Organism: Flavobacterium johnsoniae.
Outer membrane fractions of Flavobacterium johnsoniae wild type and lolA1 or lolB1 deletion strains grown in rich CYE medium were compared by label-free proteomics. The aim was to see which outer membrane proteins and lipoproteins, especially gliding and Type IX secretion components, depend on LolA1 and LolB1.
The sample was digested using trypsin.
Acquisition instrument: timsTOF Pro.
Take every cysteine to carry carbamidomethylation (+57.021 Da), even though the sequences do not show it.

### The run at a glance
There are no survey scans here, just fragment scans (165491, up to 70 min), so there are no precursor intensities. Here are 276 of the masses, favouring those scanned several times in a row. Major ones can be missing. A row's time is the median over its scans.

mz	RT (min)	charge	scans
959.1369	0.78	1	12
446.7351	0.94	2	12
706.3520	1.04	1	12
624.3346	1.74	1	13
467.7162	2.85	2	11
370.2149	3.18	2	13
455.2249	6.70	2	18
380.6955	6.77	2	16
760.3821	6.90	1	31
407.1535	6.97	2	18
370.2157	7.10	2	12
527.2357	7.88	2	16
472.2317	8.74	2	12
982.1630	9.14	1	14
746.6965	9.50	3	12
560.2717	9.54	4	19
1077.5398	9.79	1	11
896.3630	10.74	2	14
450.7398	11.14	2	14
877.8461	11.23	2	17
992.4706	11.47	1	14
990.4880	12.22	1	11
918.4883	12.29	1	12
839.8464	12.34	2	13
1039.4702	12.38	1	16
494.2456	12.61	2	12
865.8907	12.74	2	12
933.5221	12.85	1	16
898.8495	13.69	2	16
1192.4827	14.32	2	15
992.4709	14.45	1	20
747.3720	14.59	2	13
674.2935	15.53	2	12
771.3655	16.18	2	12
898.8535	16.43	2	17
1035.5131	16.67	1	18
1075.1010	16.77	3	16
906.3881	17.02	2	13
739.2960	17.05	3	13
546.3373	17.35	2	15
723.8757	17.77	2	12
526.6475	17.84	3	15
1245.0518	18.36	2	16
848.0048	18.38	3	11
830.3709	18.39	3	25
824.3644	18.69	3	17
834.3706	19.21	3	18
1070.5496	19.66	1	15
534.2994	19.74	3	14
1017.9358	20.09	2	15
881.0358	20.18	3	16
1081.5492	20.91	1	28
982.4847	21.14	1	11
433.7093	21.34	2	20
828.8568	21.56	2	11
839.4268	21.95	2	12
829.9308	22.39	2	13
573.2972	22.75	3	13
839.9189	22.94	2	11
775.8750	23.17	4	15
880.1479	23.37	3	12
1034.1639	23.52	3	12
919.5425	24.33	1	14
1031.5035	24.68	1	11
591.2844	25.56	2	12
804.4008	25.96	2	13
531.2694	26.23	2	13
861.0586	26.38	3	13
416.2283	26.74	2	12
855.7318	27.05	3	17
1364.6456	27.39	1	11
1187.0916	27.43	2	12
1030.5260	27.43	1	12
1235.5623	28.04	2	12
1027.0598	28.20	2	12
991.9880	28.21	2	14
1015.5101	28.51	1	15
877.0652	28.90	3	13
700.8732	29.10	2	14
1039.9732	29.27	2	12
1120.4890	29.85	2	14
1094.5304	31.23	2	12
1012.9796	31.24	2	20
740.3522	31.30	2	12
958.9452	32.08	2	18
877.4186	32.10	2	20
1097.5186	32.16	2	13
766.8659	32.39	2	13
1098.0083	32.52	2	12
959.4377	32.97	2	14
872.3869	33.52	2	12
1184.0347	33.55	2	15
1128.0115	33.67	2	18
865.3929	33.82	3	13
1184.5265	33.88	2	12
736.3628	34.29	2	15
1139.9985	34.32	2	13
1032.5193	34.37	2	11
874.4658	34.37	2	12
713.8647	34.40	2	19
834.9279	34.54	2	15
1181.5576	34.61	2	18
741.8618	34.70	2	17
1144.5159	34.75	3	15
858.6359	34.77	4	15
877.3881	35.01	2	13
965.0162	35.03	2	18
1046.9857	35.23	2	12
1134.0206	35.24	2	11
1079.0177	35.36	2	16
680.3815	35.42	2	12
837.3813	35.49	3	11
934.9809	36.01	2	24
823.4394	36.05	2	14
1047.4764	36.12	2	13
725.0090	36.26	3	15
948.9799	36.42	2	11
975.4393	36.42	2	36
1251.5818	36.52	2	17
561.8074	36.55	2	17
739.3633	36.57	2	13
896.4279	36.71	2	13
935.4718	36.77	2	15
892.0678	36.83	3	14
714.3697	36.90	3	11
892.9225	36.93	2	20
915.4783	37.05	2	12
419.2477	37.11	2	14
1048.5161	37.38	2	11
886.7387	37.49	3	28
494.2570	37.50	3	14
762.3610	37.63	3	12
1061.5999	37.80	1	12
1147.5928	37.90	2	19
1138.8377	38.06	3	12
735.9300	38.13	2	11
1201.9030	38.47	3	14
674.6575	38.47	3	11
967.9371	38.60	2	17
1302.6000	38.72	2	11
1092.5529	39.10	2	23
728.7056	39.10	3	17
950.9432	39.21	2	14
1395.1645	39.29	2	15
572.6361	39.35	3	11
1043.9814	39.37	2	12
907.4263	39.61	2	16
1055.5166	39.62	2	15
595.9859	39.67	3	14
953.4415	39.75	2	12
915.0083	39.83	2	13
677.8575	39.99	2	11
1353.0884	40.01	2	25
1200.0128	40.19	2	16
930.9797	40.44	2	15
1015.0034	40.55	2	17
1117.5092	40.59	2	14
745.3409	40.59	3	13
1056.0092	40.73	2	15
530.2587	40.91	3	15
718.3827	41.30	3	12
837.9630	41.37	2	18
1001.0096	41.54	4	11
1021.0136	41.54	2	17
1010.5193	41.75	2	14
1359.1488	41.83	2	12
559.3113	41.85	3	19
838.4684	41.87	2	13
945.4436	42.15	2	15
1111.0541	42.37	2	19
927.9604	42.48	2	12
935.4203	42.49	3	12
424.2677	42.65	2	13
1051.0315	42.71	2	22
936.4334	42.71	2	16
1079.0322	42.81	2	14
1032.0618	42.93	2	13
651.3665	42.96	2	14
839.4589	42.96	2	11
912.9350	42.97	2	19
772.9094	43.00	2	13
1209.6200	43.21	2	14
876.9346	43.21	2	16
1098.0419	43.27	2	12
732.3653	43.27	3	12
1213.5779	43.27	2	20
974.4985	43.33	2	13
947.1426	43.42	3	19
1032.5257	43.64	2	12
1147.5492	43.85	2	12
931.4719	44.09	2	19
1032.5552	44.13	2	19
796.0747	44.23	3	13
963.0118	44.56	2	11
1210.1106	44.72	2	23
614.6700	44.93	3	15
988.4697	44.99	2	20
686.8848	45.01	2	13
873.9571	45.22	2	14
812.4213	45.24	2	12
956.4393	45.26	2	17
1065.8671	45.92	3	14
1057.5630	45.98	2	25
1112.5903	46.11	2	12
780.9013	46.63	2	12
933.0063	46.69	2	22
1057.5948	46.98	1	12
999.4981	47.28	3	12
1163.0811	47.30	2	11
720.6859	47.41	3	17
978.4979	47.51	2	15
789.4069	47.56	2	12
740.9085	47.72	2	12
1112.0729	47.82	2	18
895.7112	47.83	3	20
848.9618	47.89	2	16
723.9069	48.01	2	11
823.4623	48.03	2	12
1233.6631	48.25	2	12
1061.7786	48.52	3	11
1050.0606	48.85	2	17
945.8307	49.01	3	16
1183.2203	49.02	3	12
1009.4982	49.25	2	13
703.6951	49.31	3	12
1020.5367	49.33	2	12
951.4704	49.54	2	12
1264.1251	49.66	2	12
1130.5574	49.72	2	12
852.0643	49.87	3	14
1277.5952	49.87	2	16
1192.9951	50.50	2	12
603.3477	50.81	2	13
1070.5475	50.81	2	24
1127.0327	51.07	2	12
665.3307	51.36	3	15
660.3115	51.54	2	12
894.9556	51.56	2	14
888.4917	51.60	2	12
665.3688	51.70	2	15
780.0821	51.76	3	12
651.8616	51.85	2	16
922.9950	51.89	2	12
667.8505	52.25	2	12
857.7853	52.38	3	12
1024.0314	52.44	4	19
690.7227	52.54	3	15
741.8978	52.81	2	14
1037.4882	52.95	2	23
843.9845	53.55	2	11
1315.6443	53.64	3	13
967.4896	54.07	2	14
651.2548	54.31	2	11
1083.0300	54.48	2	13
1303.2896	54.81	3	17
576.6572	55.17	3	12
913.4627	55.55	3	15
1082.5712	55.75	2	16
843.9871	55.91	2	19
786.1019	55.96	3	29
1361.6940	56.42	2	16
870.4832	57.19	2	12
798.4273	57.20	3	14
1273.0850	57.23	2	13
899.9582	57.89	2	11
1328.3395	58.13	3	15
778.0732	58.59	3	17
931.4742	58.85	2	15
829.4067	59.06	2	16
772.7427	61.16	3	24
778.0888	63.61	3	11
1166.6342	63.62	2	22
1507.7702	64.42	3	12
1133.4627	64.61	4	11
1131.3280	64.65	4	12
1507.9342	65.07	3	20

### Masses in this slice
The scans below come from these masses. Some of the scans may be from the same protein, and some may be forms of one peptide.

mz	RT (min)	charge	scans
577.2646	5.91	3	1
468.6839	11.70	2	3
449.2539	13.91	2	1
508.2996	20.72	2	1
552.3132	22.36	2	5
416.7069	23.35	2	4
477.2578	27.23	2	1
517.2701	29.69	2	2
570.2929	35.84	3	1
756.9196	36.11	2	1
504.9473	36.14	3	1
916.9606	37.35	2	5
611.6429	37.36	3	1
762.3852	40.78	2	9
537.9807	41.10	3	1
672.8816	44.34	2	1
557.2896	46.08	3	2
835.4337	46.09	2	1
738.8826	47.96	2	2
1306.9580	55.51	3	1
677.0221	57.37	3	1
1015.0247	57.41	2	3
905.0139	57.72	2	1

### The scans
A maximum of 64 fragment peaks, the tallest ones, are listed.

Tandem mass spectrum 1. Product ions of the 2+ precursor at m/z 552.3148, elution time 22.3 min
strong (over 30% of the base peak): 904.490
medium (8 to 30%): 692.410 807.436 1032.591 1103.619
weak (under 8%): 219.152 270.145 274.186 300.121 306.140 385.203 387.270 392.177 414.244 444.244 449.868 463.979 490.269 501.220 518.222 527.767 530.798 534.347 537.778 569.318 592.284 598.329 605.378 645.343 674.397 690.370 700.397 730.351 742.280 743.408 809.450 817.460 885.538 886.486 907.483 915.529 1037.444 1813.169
What each peak is:
| m/z | ion |
|---|---|
| 274.186 | y2 |
| 387.270 | y3 |
| 534.347 | y4 |
| 605.378 | y5 |
| 692.410 | y6 |
| 807.436 | y7 |
| 904.490 | y8 |
| 1032.591 | y9 |
| 674.397 | y6-H2O |
| 886.486 | y8-H2O |
| 1103.619 | precursor |
| 300.121 | internal PDS |
| 518.222 | internal PDSAF |
Ranked matches:
#1 AKPDSAFIVR, 99%

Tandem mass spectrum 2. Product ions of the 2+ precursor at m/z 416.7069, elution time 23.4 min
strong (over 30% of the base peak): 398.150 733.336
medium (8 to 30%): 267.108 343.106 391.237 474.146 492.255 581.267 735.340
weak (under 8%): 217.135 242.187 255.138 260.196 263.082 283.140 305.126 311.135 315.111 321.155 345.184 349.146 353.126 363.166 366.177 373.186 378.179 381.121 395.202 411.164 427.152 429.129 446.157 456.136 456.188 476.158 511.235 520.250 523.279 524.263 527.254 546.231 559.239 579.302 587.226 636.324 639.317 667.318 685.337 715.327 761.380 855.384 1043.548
What each peak is: no ion series assigned
Ranked matches: no peptide assigned
Some peaks fit a peptide that may have been co-isolated: SREFFGEGYR, charge 3, m/z 416.53; its peaks: b3 373.186, y3 395.202, b4 520.250, y5 581.267, b5 667.318

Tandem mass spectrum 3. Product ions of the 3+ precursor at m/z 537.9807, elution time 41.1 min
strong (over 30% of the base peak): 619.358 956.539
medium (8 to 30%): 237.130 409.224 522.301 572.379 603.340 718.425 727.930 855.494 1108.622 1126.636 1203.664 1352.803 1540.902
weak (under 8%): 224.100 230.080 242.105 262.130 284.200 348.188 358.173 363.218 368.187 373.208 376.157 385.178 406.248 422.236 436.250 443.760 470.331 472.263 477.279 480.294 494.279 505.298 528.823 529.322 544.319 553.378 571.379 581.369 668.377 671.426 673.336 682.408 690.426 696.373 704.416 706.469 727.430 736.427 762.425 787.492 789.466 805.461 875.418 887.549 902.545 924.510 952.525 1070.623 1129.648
What each peak is:
| m/z | ion |
|---|---|
| 522.301 | y4 |
| 619.358 | y5 |
| 718.425 | y6 |
| 855.494 | y7 |
| 956.539 | y8 |
| 1126.636 | y10 |
| 1352.803 | y12 |
| 727.430 | y13++ |
| 1540.902 | y14 |
| 373.208 | b4 |
| 1108.622 | y10-H2O |
| 762.425 | y14-NH3++ |
Ranked matches:
#1 ASTLIGLTHVPAYIR, 99%

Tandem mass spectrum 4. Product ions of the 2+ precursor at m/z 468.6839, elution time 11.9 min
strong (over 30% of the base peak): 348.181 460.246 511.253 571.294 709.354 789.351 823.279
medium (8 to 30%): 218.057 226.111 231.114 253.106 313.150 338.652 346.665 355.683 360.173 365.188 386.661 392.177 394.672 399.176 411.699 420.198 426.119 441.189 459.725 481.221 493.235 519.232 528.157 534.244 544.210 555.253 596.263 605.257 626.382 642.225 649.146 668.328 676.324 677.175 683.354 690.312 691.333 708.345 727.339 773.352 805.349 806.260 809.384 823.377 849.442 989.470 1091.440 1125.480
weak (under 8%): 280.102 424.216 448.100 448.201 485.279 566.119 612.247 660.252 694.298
What each peak is: no ion series assigned
Ranked matches: unknown

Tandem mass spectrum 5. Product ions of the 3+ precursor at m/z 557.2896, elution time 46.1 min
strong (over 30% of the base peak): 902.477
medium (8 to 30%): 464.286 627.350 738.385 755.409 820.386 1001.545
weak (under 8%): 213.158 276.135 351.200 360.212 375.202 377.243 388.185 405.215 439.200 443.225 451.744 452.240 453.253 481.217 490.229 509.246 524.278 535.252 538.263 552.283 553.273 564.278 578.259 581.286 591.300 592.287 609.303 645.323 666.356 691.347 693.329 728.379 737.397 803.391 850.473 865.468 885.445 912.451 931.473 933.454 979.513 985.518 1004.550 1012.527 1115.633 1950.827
What each peak is:
| m/z | ion |
|---|---|
| 553.273 | y4 |
| 666.356 | y5 |
| 737.397 | y6 |
| 850.473 | y7 |
| 979.513 | y8 |
| 578.259 | b5 |
| 691.347 | b6 |
| 820.386 | b7 |
| 933.454 | b8 |
| 535.252 | y4-H2O |
Ranked matches:
#1 HDLDPIEIALSYQR, 90%
Looks chimeric with: IVFQYLGFK, charge 2, m/z 557.82; its peaks: b2 213.158, y3 351.200, y4 464.286, y5 627.350, y6 755.409, y7 902.477, y8 1001.545

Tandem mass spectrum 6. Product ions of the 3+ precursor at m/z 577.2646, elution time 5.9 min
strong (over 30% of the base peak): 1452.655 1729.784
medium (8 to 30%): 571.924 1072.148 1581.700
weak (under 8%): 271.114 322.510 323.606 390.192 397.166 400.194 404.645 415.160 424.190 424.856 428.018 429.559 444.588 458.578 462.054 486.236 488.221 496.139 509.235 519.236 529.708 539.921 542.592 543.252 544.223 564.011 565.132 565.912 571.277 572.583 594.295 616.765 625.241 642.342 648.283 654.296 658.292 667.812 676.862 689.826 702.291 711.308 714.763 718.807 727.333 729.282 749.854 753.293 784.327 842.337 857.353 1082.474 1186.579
What each peak is:
| m/z | ion |
|---|---|
| 390.192 | y4 |
| 519.236 | y5 |
| 648.283 | y6 |
| 1186.579 | y11 |
| 1452.655 | y13 |
| 544.223 | b4 |
| 729.282 | b6 |
| 857.353 | b7 |
| 397.166 | b3-H2O |
Ranked matches:
#1 NYHEGQQPKEEGEGK, 99%

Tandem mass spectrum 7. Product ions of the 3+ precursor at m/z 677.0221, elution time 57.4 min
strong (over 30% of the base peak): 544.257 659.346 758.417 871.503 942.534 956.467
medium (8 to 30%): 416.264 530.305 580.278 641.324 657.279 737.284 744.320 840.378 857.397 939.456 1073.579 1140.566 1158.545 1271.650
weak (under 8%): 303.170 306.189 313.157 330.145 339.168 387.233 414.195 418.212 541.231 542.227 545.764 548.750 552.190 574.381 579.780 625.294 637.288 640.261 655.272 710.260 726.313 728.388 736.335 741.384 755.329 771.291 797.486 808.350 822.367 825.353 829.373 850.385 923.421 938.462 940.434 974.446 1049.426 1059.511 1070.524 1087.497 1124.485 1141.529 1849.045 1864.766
What each peak is:
| m/z | ion |
|---|---|
| 416.264 | y3 |
| 530.305 | y4 |
| 659.346 | y5 |
| 758.417 | y6 |
| 871.503 | y7 |
| 942.534 | y8 |
| 1073.579 | y9 |
| 414.195 | b4 |
| 657.279 | b6 |
| 744.320 | b7 |
| 857.397 | b8 |
| 956.467 | b9 |
| 1087.497 | b10 |
| 1158.545 | b11 |
| 1271.650 | b12 |
| 741.384 | y6-NH3 |
| 640.261 | b6-NH3 |
| 726.313 | b7-H2O |
| 840.378 | b8-NH3 |
| 938.462 | b9-H2O |
| 939.456 | b9-NH3 |
| 1141.529 | b11-NH3 |
| 1059.511 | a10 |
Ranked matches:
#1 IANDNESLVMALVENIQR, 99%

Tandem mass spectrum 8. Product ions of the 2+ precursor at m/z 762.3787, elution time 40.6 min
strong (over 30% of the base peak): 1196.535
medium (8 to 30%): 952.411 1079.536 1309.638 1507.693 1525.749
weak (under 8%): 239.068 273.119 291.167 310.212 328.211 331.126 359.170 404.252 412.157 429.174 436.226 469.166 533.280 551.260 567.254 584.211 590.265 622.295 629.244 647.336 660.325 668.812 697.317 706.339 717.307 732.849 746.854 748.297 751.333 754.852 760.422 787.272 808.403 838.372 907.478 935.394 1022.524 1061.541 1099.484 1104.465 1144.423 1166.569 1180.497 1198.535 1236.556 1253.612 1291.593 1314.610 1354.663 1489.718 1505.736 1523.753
What each peak is:
| m/z | ion |
|---|---|
| 436.226 | y3 |
| 551.260 | y4 |
| 622.295 | y5 |
| 751.333 | y6 |
| 838.372 | y7 |
| 952.411 | y8 |
| 1099.484 | y9 |
| 1196.535 | y10 |
| 1309.638 | y11 |
| 935.394 | y8-NH3 |
| 590.265 | y10-NH3++ |
| 1291.593 | y11-H2O |
| 697.317 | y12-NH3++ |
| 310.212 | b3-H2O |
| 1523.753 | precursor |
| 331.126 | internal NSE |
| 359.170 | internal PFN |
Ranked matches:
#1 ITIPFNSEADFNR, 99%

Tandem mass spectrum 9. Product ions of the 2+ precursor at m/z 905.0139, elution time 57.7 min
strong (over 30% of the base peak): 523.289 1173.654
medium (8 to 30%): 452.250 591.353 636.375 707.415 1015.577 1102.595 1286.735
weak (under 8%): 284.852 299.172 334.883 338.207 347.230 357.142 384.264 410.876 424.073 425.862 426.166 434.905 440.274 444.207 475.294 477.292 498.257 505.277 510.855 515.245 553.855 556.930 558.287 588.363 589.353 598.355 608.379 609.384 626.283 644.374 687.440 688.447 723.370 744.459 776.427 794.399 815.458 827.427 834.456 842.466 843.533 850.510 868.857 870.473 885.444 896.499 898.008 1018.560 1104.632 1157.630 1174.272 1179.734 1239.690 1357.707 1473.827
What each peak is:
| m/z | ion |
|---|---|
| 347.230 | y3 |
| 475.294 | y4 |
| 588.363 | y5 |
| 687.440 | y6 |
| 744.459 | y7 |
| 843.533 | y8 |
| 1015.577 | y10 |
| 1102.595 | y11 |
| 1173.654 | y12 |
| 1286.735 | y13 |
| 338.207 | b3 |
| 452.250 | b4 |
| 523.289 | b5 |
| 636.375 | b6 |
| 707.415 | b7 |
| 505.277 | b5-H2O |
| 776.427 | b8-H2O |
| 608.379 | a6 |
| 896.499 | precursor-NH3++ |
| 299.172 | internal INA |
Ranked matches:
#1 [Gln->pyro-Glu]-QIINAIASGDVGVIQSIK, 99%

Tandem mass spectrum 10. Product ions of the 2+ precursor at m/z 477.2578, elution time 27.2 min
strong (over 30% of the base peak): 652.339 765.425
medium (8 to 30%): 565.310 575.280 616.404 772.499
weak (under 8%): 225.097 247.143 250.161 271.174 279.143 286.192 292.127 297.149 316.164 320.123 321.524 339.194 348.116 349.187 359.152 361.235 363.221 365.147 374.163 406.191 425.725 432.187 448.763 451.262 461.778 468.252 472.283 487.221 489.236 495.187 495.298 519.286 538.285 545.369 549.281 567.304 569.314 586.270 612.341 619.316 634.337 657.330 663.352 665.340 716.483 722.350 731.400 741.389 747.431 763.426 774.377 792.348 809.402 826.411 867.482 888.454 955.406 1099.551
What each peak is:
| m/z | ion |
|---|---|
| 451.262 | y3 |
| 565.310 | y4 |
| 652.339 | y5 |
| 765.425 | y6 |
| 271.174 | y2-NH3 |
| 634.337 | y5-H2O |
| 468.252 | precursor-H2O++ |
| 365.147 | internal SNY |
Ranked matches:
#1 STISNYLR, 99%

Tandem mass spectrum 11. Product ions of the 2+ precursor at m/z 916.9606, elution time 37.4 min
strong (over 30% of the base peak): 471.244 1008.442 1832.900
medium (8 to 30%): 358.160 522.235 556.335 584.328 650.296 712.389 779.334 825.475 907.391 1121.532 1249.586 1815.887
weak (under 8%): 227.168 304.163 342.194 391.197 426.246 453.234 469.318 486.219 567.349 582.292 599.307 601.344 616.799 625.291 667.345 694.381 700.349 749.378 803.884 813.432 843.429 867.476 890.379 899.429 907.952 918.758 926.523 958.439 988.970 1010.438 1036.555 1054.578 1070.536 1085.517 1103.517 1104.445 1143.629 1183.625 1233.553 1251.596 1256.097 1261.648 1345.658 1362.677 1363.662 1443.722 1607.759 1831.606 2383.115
What each peak is:
| m/z | ion |
|---|---|
| 304.163 | y2 |
| 391.197 | y3 |
| 522.235 | y4 |
| 650.296 | y5 |
| 779.334 | y6 |
| 907.391 | y7 |
| 1008.442 | y8 |
| 1121.532 | y9 |
| 1249.586 | y10 |
| 625.291 | y10++ |
| 1362.677 | y11 |
| 803.884 | y13++ |
| 471.244 | b4 |
| 584.328 | b5 |
| 712.389 | b6 |
| 825.475 | b7 |
| 926.523 | b8 |
| 1054.578 | b9 |
| 1183.625 | b10 |
| 890.379 | y7-NH3 |
| 1103.517 | y9-H2O |
| 1345.658 | y11-NH3 |
| 453.234 | b4-H2O |
| 694.381 | b6-H2O |
| 1036.555 | b9-H2O |
| 556.335 | a5 |
| 907.952 | precursor-H2O++ |
| 1832.900 | precursor |
| 358.160 | internal IDE |
| 486.219 | internal DEIQ |
Ranked matches:
#1 LIDEIQLTQEQMSER, 99%

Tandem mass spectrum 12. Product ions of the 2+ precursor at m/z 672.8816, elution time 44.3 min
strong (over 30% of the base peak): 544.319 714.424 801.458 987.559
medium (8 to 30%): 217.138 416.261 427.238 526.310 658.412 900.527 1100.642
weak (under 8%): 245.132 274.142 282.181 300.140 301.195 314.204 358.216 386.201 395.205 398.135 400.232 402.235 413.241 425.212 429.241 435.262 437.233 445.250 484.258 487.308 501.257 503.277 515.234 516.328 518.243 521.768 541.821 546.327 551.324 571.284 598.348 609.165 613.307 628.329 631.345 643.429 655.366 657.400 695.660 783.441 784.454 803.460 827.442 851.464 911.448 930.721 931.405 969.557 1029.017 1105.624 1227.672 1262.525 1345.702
What each peak is:
| m/z | ion |
|---|---|
| 416.261 | y4 |
| 487.308 | y5 |
| 657.400 | y7 |
| 714.424 | y8 |
| 900.527 | y10 |
| 987.559 | y11 |
| 1100.642 | y12 |
| 245.132 | b2 |
| 358.216 | b3 |
| 445.250 | b4 |
| 544.319 | b5 |
| 631.345 | b6 |
| 801.458 | b8 |
| 969.557 | y11-H2O |
| 541.821 | y12-H2O++ |
| 427.238 | b4-H2O |
| 526.310 | b5-H2O |
| 783.441 | b8-H2O |
| 217.138 | a2 |
| 274.142 | internal SVS |
Ranked matches:
#1 MLLSVSGIGAGIAR, 90%

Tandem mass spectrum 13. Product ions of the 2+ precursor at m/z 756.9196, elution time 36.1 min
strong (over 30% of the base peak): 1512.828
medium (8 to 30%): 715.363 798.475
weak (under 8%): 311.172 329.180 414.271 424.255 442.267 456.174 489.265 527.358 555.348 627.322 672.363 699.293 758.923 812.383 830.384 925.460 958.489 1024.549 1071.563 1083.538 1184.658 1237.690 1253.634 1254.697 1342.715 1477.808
What each peak is:
| m/z | ion |
|---|---|
| 489.265 | y4 |
| 715.363 | y6 |
| 830.384 | y7 |
| 958.489 | y8 |
| 1071.563 | y9 |
| 1184.658 | y10 |
| 1342.715 | y12 |
| 329.180 | b4 |
| 442.267 | b5 |
| 555.348 | b6 |
| 798.475 | b8 |
| 1024.549 | b10 |
| 1253.634 | b12 |
| 627.322 | b12++ |
| 812.383 | y7-H2O |
| 1237.690 | y11-H2O |
| 311.172 | b4-H2O |
| 424.255 | b5-H2O |
| 414.271 | a5 |
| 1512.828 | precursor |
| 456.174 | internal DPEN |
Ranked matches:
#1 GLSALLKDPENDIK, 99%

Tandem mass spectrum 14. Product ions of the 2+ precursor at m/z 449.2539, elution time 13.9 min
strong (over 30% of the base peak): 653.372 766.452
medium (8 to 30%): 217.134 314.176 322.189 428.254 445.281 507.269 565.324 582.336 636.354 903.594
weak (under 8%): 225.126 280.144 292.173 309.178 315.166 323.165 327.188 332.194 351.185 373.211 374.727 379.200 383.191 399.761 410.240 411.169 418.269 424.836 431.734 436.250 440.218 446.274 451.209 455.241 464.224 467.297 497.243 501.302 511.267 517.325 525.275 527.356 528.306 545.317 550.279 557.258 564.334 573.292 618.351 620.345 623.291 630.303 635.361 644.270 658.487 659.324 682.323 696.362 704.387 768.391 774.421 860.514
What each peak is:
| m/z | ion |
|---|---|
| 332.194 | y3 |
| 445.281 | y4 |
| 582.336 | y5 |
| 653.372 | y6 |
| 327.188 | y6++ |
| 766.452 | y7 |
| 315.166 | y3-NH3 |
| 428.254 | y4-NH3 |
| 636.354 | y6-NH3 |
| 217.134 | a2 |
| 322.189 | internal IAH |
Ranked matches:
#1 MIAHLQGK, 98%

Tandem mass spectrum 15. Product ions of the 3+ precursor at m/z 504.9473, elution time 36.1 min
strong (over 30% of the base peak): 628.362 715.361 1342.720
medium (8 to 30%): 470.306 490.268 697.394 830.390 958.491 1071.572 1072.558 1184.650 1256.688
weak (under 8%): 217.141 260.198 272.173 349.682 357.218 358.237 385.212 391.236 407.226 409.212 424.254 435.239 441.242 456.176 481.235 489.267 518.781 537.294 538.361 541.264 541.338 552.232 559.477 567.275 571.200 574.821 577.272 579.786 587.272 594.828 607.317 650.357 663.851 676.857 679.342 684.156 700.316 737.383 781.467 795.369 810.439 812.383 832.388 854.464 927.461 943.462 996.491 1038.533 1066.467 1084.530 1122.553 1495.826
Same neutral mass as scan 13, at another charge and at about the same time. The peaks in common include that scan's y4, y6, y7, y8, y9, y10 and y12.
What each peak is:
| m/z | ion |
|---|---|
| 260.198 | y2 |
| 489.267 | y4 |
| 715.361 | y6 |
| 830.390 | y7 |
| 958.491 | y8 |
| 1071.572 | y9 |
| 1184.650 | y10 |
| 1342.720 | y12 |
| 357.218 | y3-H2O |
| 812.383 | y7-H2O |
| 424.254 | b5-H2O |
| 456.176 | internal DPEN |
Ranked matches:
#1 GLSALLKDPENDIK, 99%

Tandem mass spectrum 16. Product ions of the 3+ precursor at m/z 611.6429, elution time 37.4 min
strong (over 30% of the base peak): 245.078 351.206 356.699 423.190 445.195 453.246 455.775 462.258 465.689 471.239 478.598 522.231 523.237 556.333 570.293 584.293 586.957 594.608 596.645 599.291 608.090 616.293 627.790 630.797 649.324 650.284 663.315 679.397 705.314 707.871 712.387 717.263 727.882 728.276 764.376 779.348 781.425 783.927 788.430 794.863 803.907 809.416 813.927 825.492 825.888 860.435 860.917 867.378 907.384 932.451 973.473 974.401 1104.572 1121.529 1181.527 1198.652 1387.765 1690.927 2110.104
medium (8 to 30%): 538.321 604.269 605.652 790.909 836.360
Same neutral mass as scan 11, at another charge and at about the same time. Shared peaks include that scan's b4, b6, y4, y5, y6, y7 and y9.
What each peak is:
| m/z | ion |
|---|---|
| 522.231 | y4 |
| 650.284 | y5 |
| 779.348 | y6 |
| 907.384 | y7 |
| 1121.529 | y9 |
| 471.239 | b4 |
| 712.387 | b6 |
| 445.195 | y7-H2O++ |
| 616.293 | y10-H2O++ |
| 794.863 | y13-H2O++ |
Ranked matches:
#1 LIDEIQLTQEQMSER, 90%

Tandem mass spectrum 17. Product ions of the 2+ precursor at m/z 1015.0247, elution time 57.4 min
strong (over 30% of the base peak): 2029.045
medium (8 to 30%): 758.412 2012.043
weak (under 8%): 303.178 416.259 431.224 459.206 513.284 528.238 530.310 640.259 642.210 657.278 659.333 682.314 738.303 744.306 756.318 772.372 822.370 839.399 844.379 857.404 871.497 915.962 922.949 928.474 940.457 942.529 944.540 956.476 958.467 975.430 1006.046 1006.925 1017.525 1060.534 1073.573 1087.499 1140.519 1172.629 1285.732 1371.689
The same neutral mass as scan 7, in a different charge state and at about the same time. Shared peaks include that scan's b10, y3, y4, y5, y6, y7, y8 and y9.
What each peak is:
| m/z | ion |
|---|---|
| 303.178 | y2 |
| 416.259 | y3 |
| 530.310 | y4 |
| 659.333 | y5 |
| 758.412 | y6 |
| 871.497 | y7 |
| 942.529 | y8 |
| 1073.573 | y9 |
| 1172.629 | y10 |
| 1285.732 | y11 |
| 922.949 | y16++ |
| 958.467 | y17++ |
| 528.238 | b5 |
| 657.278 | b6 |
| 744.306 | b7 |
| 857.404 | b8 |
| 956.476 | b9 |
| 1087.499 | b10 |
| 513.284 | y4-NH3 |
| 640.259 | b6-NH3 |
| 839.399 | b8-H2O |
| 1140.519 | b11-H2O |
| 928.474 | a9 |
Ranked matches:
#1 IANDNESLVMALVENIQR, 99%

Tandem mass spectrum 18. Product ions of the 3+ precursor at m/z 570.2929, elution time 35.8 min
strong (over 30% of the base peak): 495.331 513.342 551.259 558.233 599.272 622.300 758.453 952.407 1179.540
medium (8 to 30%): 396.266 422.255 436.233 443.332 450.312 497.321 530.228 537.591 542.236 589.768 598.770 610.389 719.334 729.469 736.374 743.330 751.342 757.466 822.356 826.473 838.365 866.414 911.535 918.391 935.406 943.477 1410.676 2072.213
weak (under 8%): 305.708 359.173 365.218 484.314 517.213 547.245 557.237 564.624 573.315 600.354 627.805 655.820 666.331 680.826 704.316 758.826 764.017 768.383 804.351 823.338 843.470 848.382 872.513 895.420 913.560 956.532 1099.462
Against scan 8, this peptide measures about 185.11 Da heavier. The peaks in common include scan 8's y3, y4, y5, y6, y7, y8 and y9.
What each peak is:
| m/z | ion |
|---|---|
| 436.233 | y3 |
| 551.259 | y4 |
| 622.300 | y5 |
| 751.342 | y6 |
| 838.365 | y7 |
| 952.407 | y8 |
| 1099.462 | y9 |
| 598.770 | y10++ |
| 1410.676 | y12 |
| 513.342 | b5 |
| 610.389 | b6 |
| 757.466 | b7 |
| 589.768 | y10-H2O++ |
| 495.331 | b5-H2O |
| 729.469 | a7 |
| 564.624 | precursor-NH3+++ |
| 359.173 | internal PFN |
Ranked matches:
#1 GKITIPFNSEADFNR, 99%
Looks chimeric with: KIIEDIMEYGNVQR, charge 3, m/z 569.96; its peaks: b4 484.314, y5 573.315, y6 736.374, b7 843.470

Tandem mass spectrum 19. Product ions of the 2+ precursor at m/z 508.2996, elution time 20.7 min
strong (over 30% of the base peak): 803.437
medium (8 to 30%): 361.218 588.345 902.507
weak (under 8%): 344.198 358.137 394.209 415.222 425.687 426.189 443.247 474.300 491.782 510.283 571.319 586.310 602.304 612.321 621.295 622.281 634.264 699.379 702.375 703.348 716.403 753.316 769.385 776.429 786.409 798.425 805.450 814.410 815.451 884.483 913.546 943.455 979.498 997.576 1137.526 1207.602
What each peak is:
| m/z | ion |
|---|---|
| 361.218 | y3 |
| 474.300 | y4 |
| 588.345 | y5 |
| 716.403 | y6 |
| 803.437 | y7 |
| 902.507 | y8 |
| 571.319 | y5-NH3 |
| 699.379 | y6-NH3 |
| 786.409 | y7-NH3 |
| 884.483 | y8-H2O |
| 443.247 | y8-NH3++ |
Ranked matches:
#1 IVSQNLSVR, 99%

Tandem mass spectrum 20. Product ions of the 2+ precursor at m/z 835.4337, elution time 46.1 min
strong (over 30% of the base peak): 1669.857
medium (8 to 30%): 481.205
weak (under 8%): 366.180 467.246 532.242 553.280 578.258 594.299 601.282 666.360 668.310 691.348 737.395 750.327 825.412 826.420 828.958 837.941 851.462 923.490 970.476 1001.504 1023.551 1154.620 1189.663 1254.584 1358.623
Same neutral mass as scan 5, in a different charge state and at about the same time. The peaks in common include scan 5's b5, b6, y4, y5 and y6.
What each peak is:
| m/z | ion |
|---|---|
| 553.280 | y4 |
| 666.360 | y5 |
| 737.395 | y6 |
| 1189.663 | y10 |
| 366.180 | b3 |
| 481.205 | b4 |
| 578.258 | b5 |
| 691.348 | b6 |
| 467.246 | b8++ |
| 826.420 | precursor-H2O++ |
| 1669.857 | precursor |
Ranked matches:
#1 HDLDPIEIALSYQR, 99%

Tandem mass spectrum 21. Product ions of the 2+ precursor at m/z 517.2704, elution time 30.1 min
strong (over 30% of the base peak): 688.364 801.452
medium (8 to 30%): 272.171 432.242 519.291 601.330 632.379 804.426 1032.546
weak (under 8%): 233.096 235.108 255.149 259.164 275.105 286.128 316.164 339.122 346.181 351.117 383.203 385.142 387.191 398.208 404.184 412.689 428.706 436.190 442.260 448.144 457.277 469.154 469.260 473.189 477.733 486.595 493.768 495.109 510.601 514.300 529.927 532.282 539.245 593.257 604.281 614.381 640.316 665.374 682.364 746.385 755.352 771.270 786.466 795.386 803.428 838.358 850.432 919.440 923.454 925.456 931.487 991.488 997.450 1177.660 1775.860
What each peak is:
| m/z | ion |
|---|---|
| 272.171 | y2 |
| 514.300 | y4 |
| 601.330 | y5 |
| 688.364 | y6 |
| 801.452 | y7 |
| 233.096 | b2 |
| 346.181 | b3 |
| 255.149 | y2-NH3 |
| 383.203 | y3-H2O |
Ranked matches:
#1 TMLSSIEPR, 99%

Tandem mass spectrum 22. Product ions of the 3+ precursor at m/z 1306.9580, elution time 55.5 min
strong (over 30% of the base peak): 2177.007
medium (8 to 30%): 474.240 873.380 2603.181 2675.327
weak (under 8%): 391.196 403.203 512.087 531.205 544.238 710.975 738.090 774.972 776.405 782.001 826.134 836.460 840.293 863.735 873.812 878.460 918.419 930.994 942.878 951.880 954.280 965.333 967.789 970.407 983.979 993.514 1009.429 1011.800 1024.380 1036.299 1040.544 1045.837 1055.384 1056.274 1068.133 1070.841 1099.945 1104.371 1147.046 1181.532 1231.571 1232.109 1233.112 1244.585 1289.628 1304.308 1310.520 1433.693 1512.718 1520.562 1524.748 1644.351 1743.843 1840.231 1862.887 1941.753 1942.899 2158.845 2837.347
What each peak is: no ion series assigned
Ranked matches: none found

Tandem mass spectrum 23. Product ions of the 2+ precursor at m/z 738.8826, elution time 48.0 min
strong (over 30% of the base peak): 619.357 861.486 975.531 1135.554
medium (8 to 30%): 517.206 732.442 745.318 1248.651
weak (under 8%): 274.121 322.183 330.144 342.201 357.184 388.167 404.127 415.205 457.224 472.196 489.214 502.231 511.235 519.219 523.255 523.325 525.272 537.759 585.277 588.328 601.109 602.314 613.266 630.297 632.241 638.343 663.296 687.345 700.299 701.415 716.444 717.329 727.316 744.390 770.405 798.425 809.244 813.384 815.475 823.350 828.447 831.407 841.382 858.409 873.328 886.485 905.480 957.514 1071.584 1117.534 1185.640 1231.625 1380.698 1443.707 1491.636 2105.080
What each peak is:
| m/z | ion |
|---|---|
| 322.183 | y2 |
| 619.357 | y5 |
| 732.442 | y6 |
| 861.486 | y7 |
| 975.531 | y8 |
| 1135.554 | y9 |
| 1248.651 | y10 |
| 342.201 | b3 |
| 502.231 | b4 |
| 745.318 | b6 |
| 858.409 | b7 |
| 957.514 | y8-H2O |
| 1117.534 | y9-H2O |
| 1231.625 | y10-NH3 |
| 727.316 | b6-H2O |
| 841.382 | b7-NH3 |
| 717.329 | a6 |
| 274.121 | internal LC |
| 388.167 | internal LCN |
| 404.127 | internal CNE |
| 517.206 | internal LCNE |
Ranked matches:
#1 DILCNEIPTVFR, 99%

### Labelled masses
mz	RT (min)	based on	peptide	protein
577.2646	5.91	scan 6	NYHEGQQPKEEGEGK	Chromosome partitioning protein, ParB family (A0A1M7DPR8)
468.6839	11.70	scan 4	unassigned	-
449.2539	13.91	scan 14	MIAHLQGK	ruvA
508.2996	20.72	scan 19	IVSQNLSVR	Chromosome partitioning protein, ParB family (A0A1M7DPR8)
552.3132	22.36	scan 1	AKPDSAFIVR	Chromosome partitioning protein, ParB family (A0A1M7DPR8)
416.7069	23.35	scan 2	unassigned	-
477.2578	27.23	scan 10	STISNYLR	Chromosome partitioning protein, ParB family (A0A1M7DPR8)
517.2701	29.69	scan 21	TMLSSIEPR	ruvA
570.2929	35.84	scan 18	GKITIPFNSEADFNR	Chromosome partitioning protein, ParB family (A0A1M7DPR8)
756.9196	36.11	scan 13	GLSALLKDPENDIK	Chromosome partitioning protein, ParB family (A0A1M7DPR8)
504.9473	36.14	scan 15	GLSALLKDPENDIK	Chromosome partitioning protein, ParB family (A0A1M7DPR8)
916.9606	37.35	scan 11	LIDEIQLTQEQMSER	Chromosome partitioning protein, ParB family (A0A1M7DPR8)
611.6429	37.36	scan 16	LIDEIQLTQEQMSER	Chromosome partitioning protein, ParB family (A0A1M7DPR8)
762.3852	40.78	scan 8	ITIPFNSEADFNR	Chromosome partitioning protein, ParB family (A0A1M7DPR8)
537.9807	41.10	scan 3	ASTLIGLTHVPAYIR	Chromosome partitioning protein, ParB family (A0A1M7DPR8)
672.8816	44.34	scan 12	MLLSVSGIGAGIAR	ruvA
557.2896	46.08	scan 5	HDLDPIEIALSYQR	Chromosome partitioning protein, ParB family (A0A1M7DPR8)
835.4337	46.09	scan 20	HDLDPIEIALSYQR	Chromosome partitioning protein, ParB family (A0A1M7DPR8)
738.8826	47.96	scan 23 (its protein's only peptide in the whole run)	DILCNEIPTVFR	Uncharacterized membrane protein YeiH (A0A1M7C3V0) (rests on one peptide)
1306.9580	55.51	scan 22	unassigned	-
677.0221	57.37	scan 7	IANDNESLVMALVENIQR	Chromosome partitioning protein, ParB family (A0A1M7DPR8)
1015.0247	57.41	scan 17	IANDNESLVMALVENIQR	Chromosome partitioning protein, ParB family (A0A1M7DPR8)
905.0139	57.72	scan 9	[Gln->pyro-Glu]-QIINAIASGDVGVIQSIK	ruvA

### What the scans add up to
- Scans 1, 3, 5, 6, 7, 8, 10, 11, 13, 15, 16, 17, 18, 19 and 20: 11 peptides of Chromosome partitioning protein, ParB family (SAMN05444388_103186, A0A1M7DPR8). These scans cover residues 13-26, 101-162, 168-175, 216-224, 232-256 and 281-295 of its 302 residues.
- Scans 9, 12, 14 and 21: 4 peptides of Holliday junction branch migration complex subunit RuvA (ruvA, A0A1M6RDB3). These scans cover residues 1-8 and 73-113 of its 193 residues.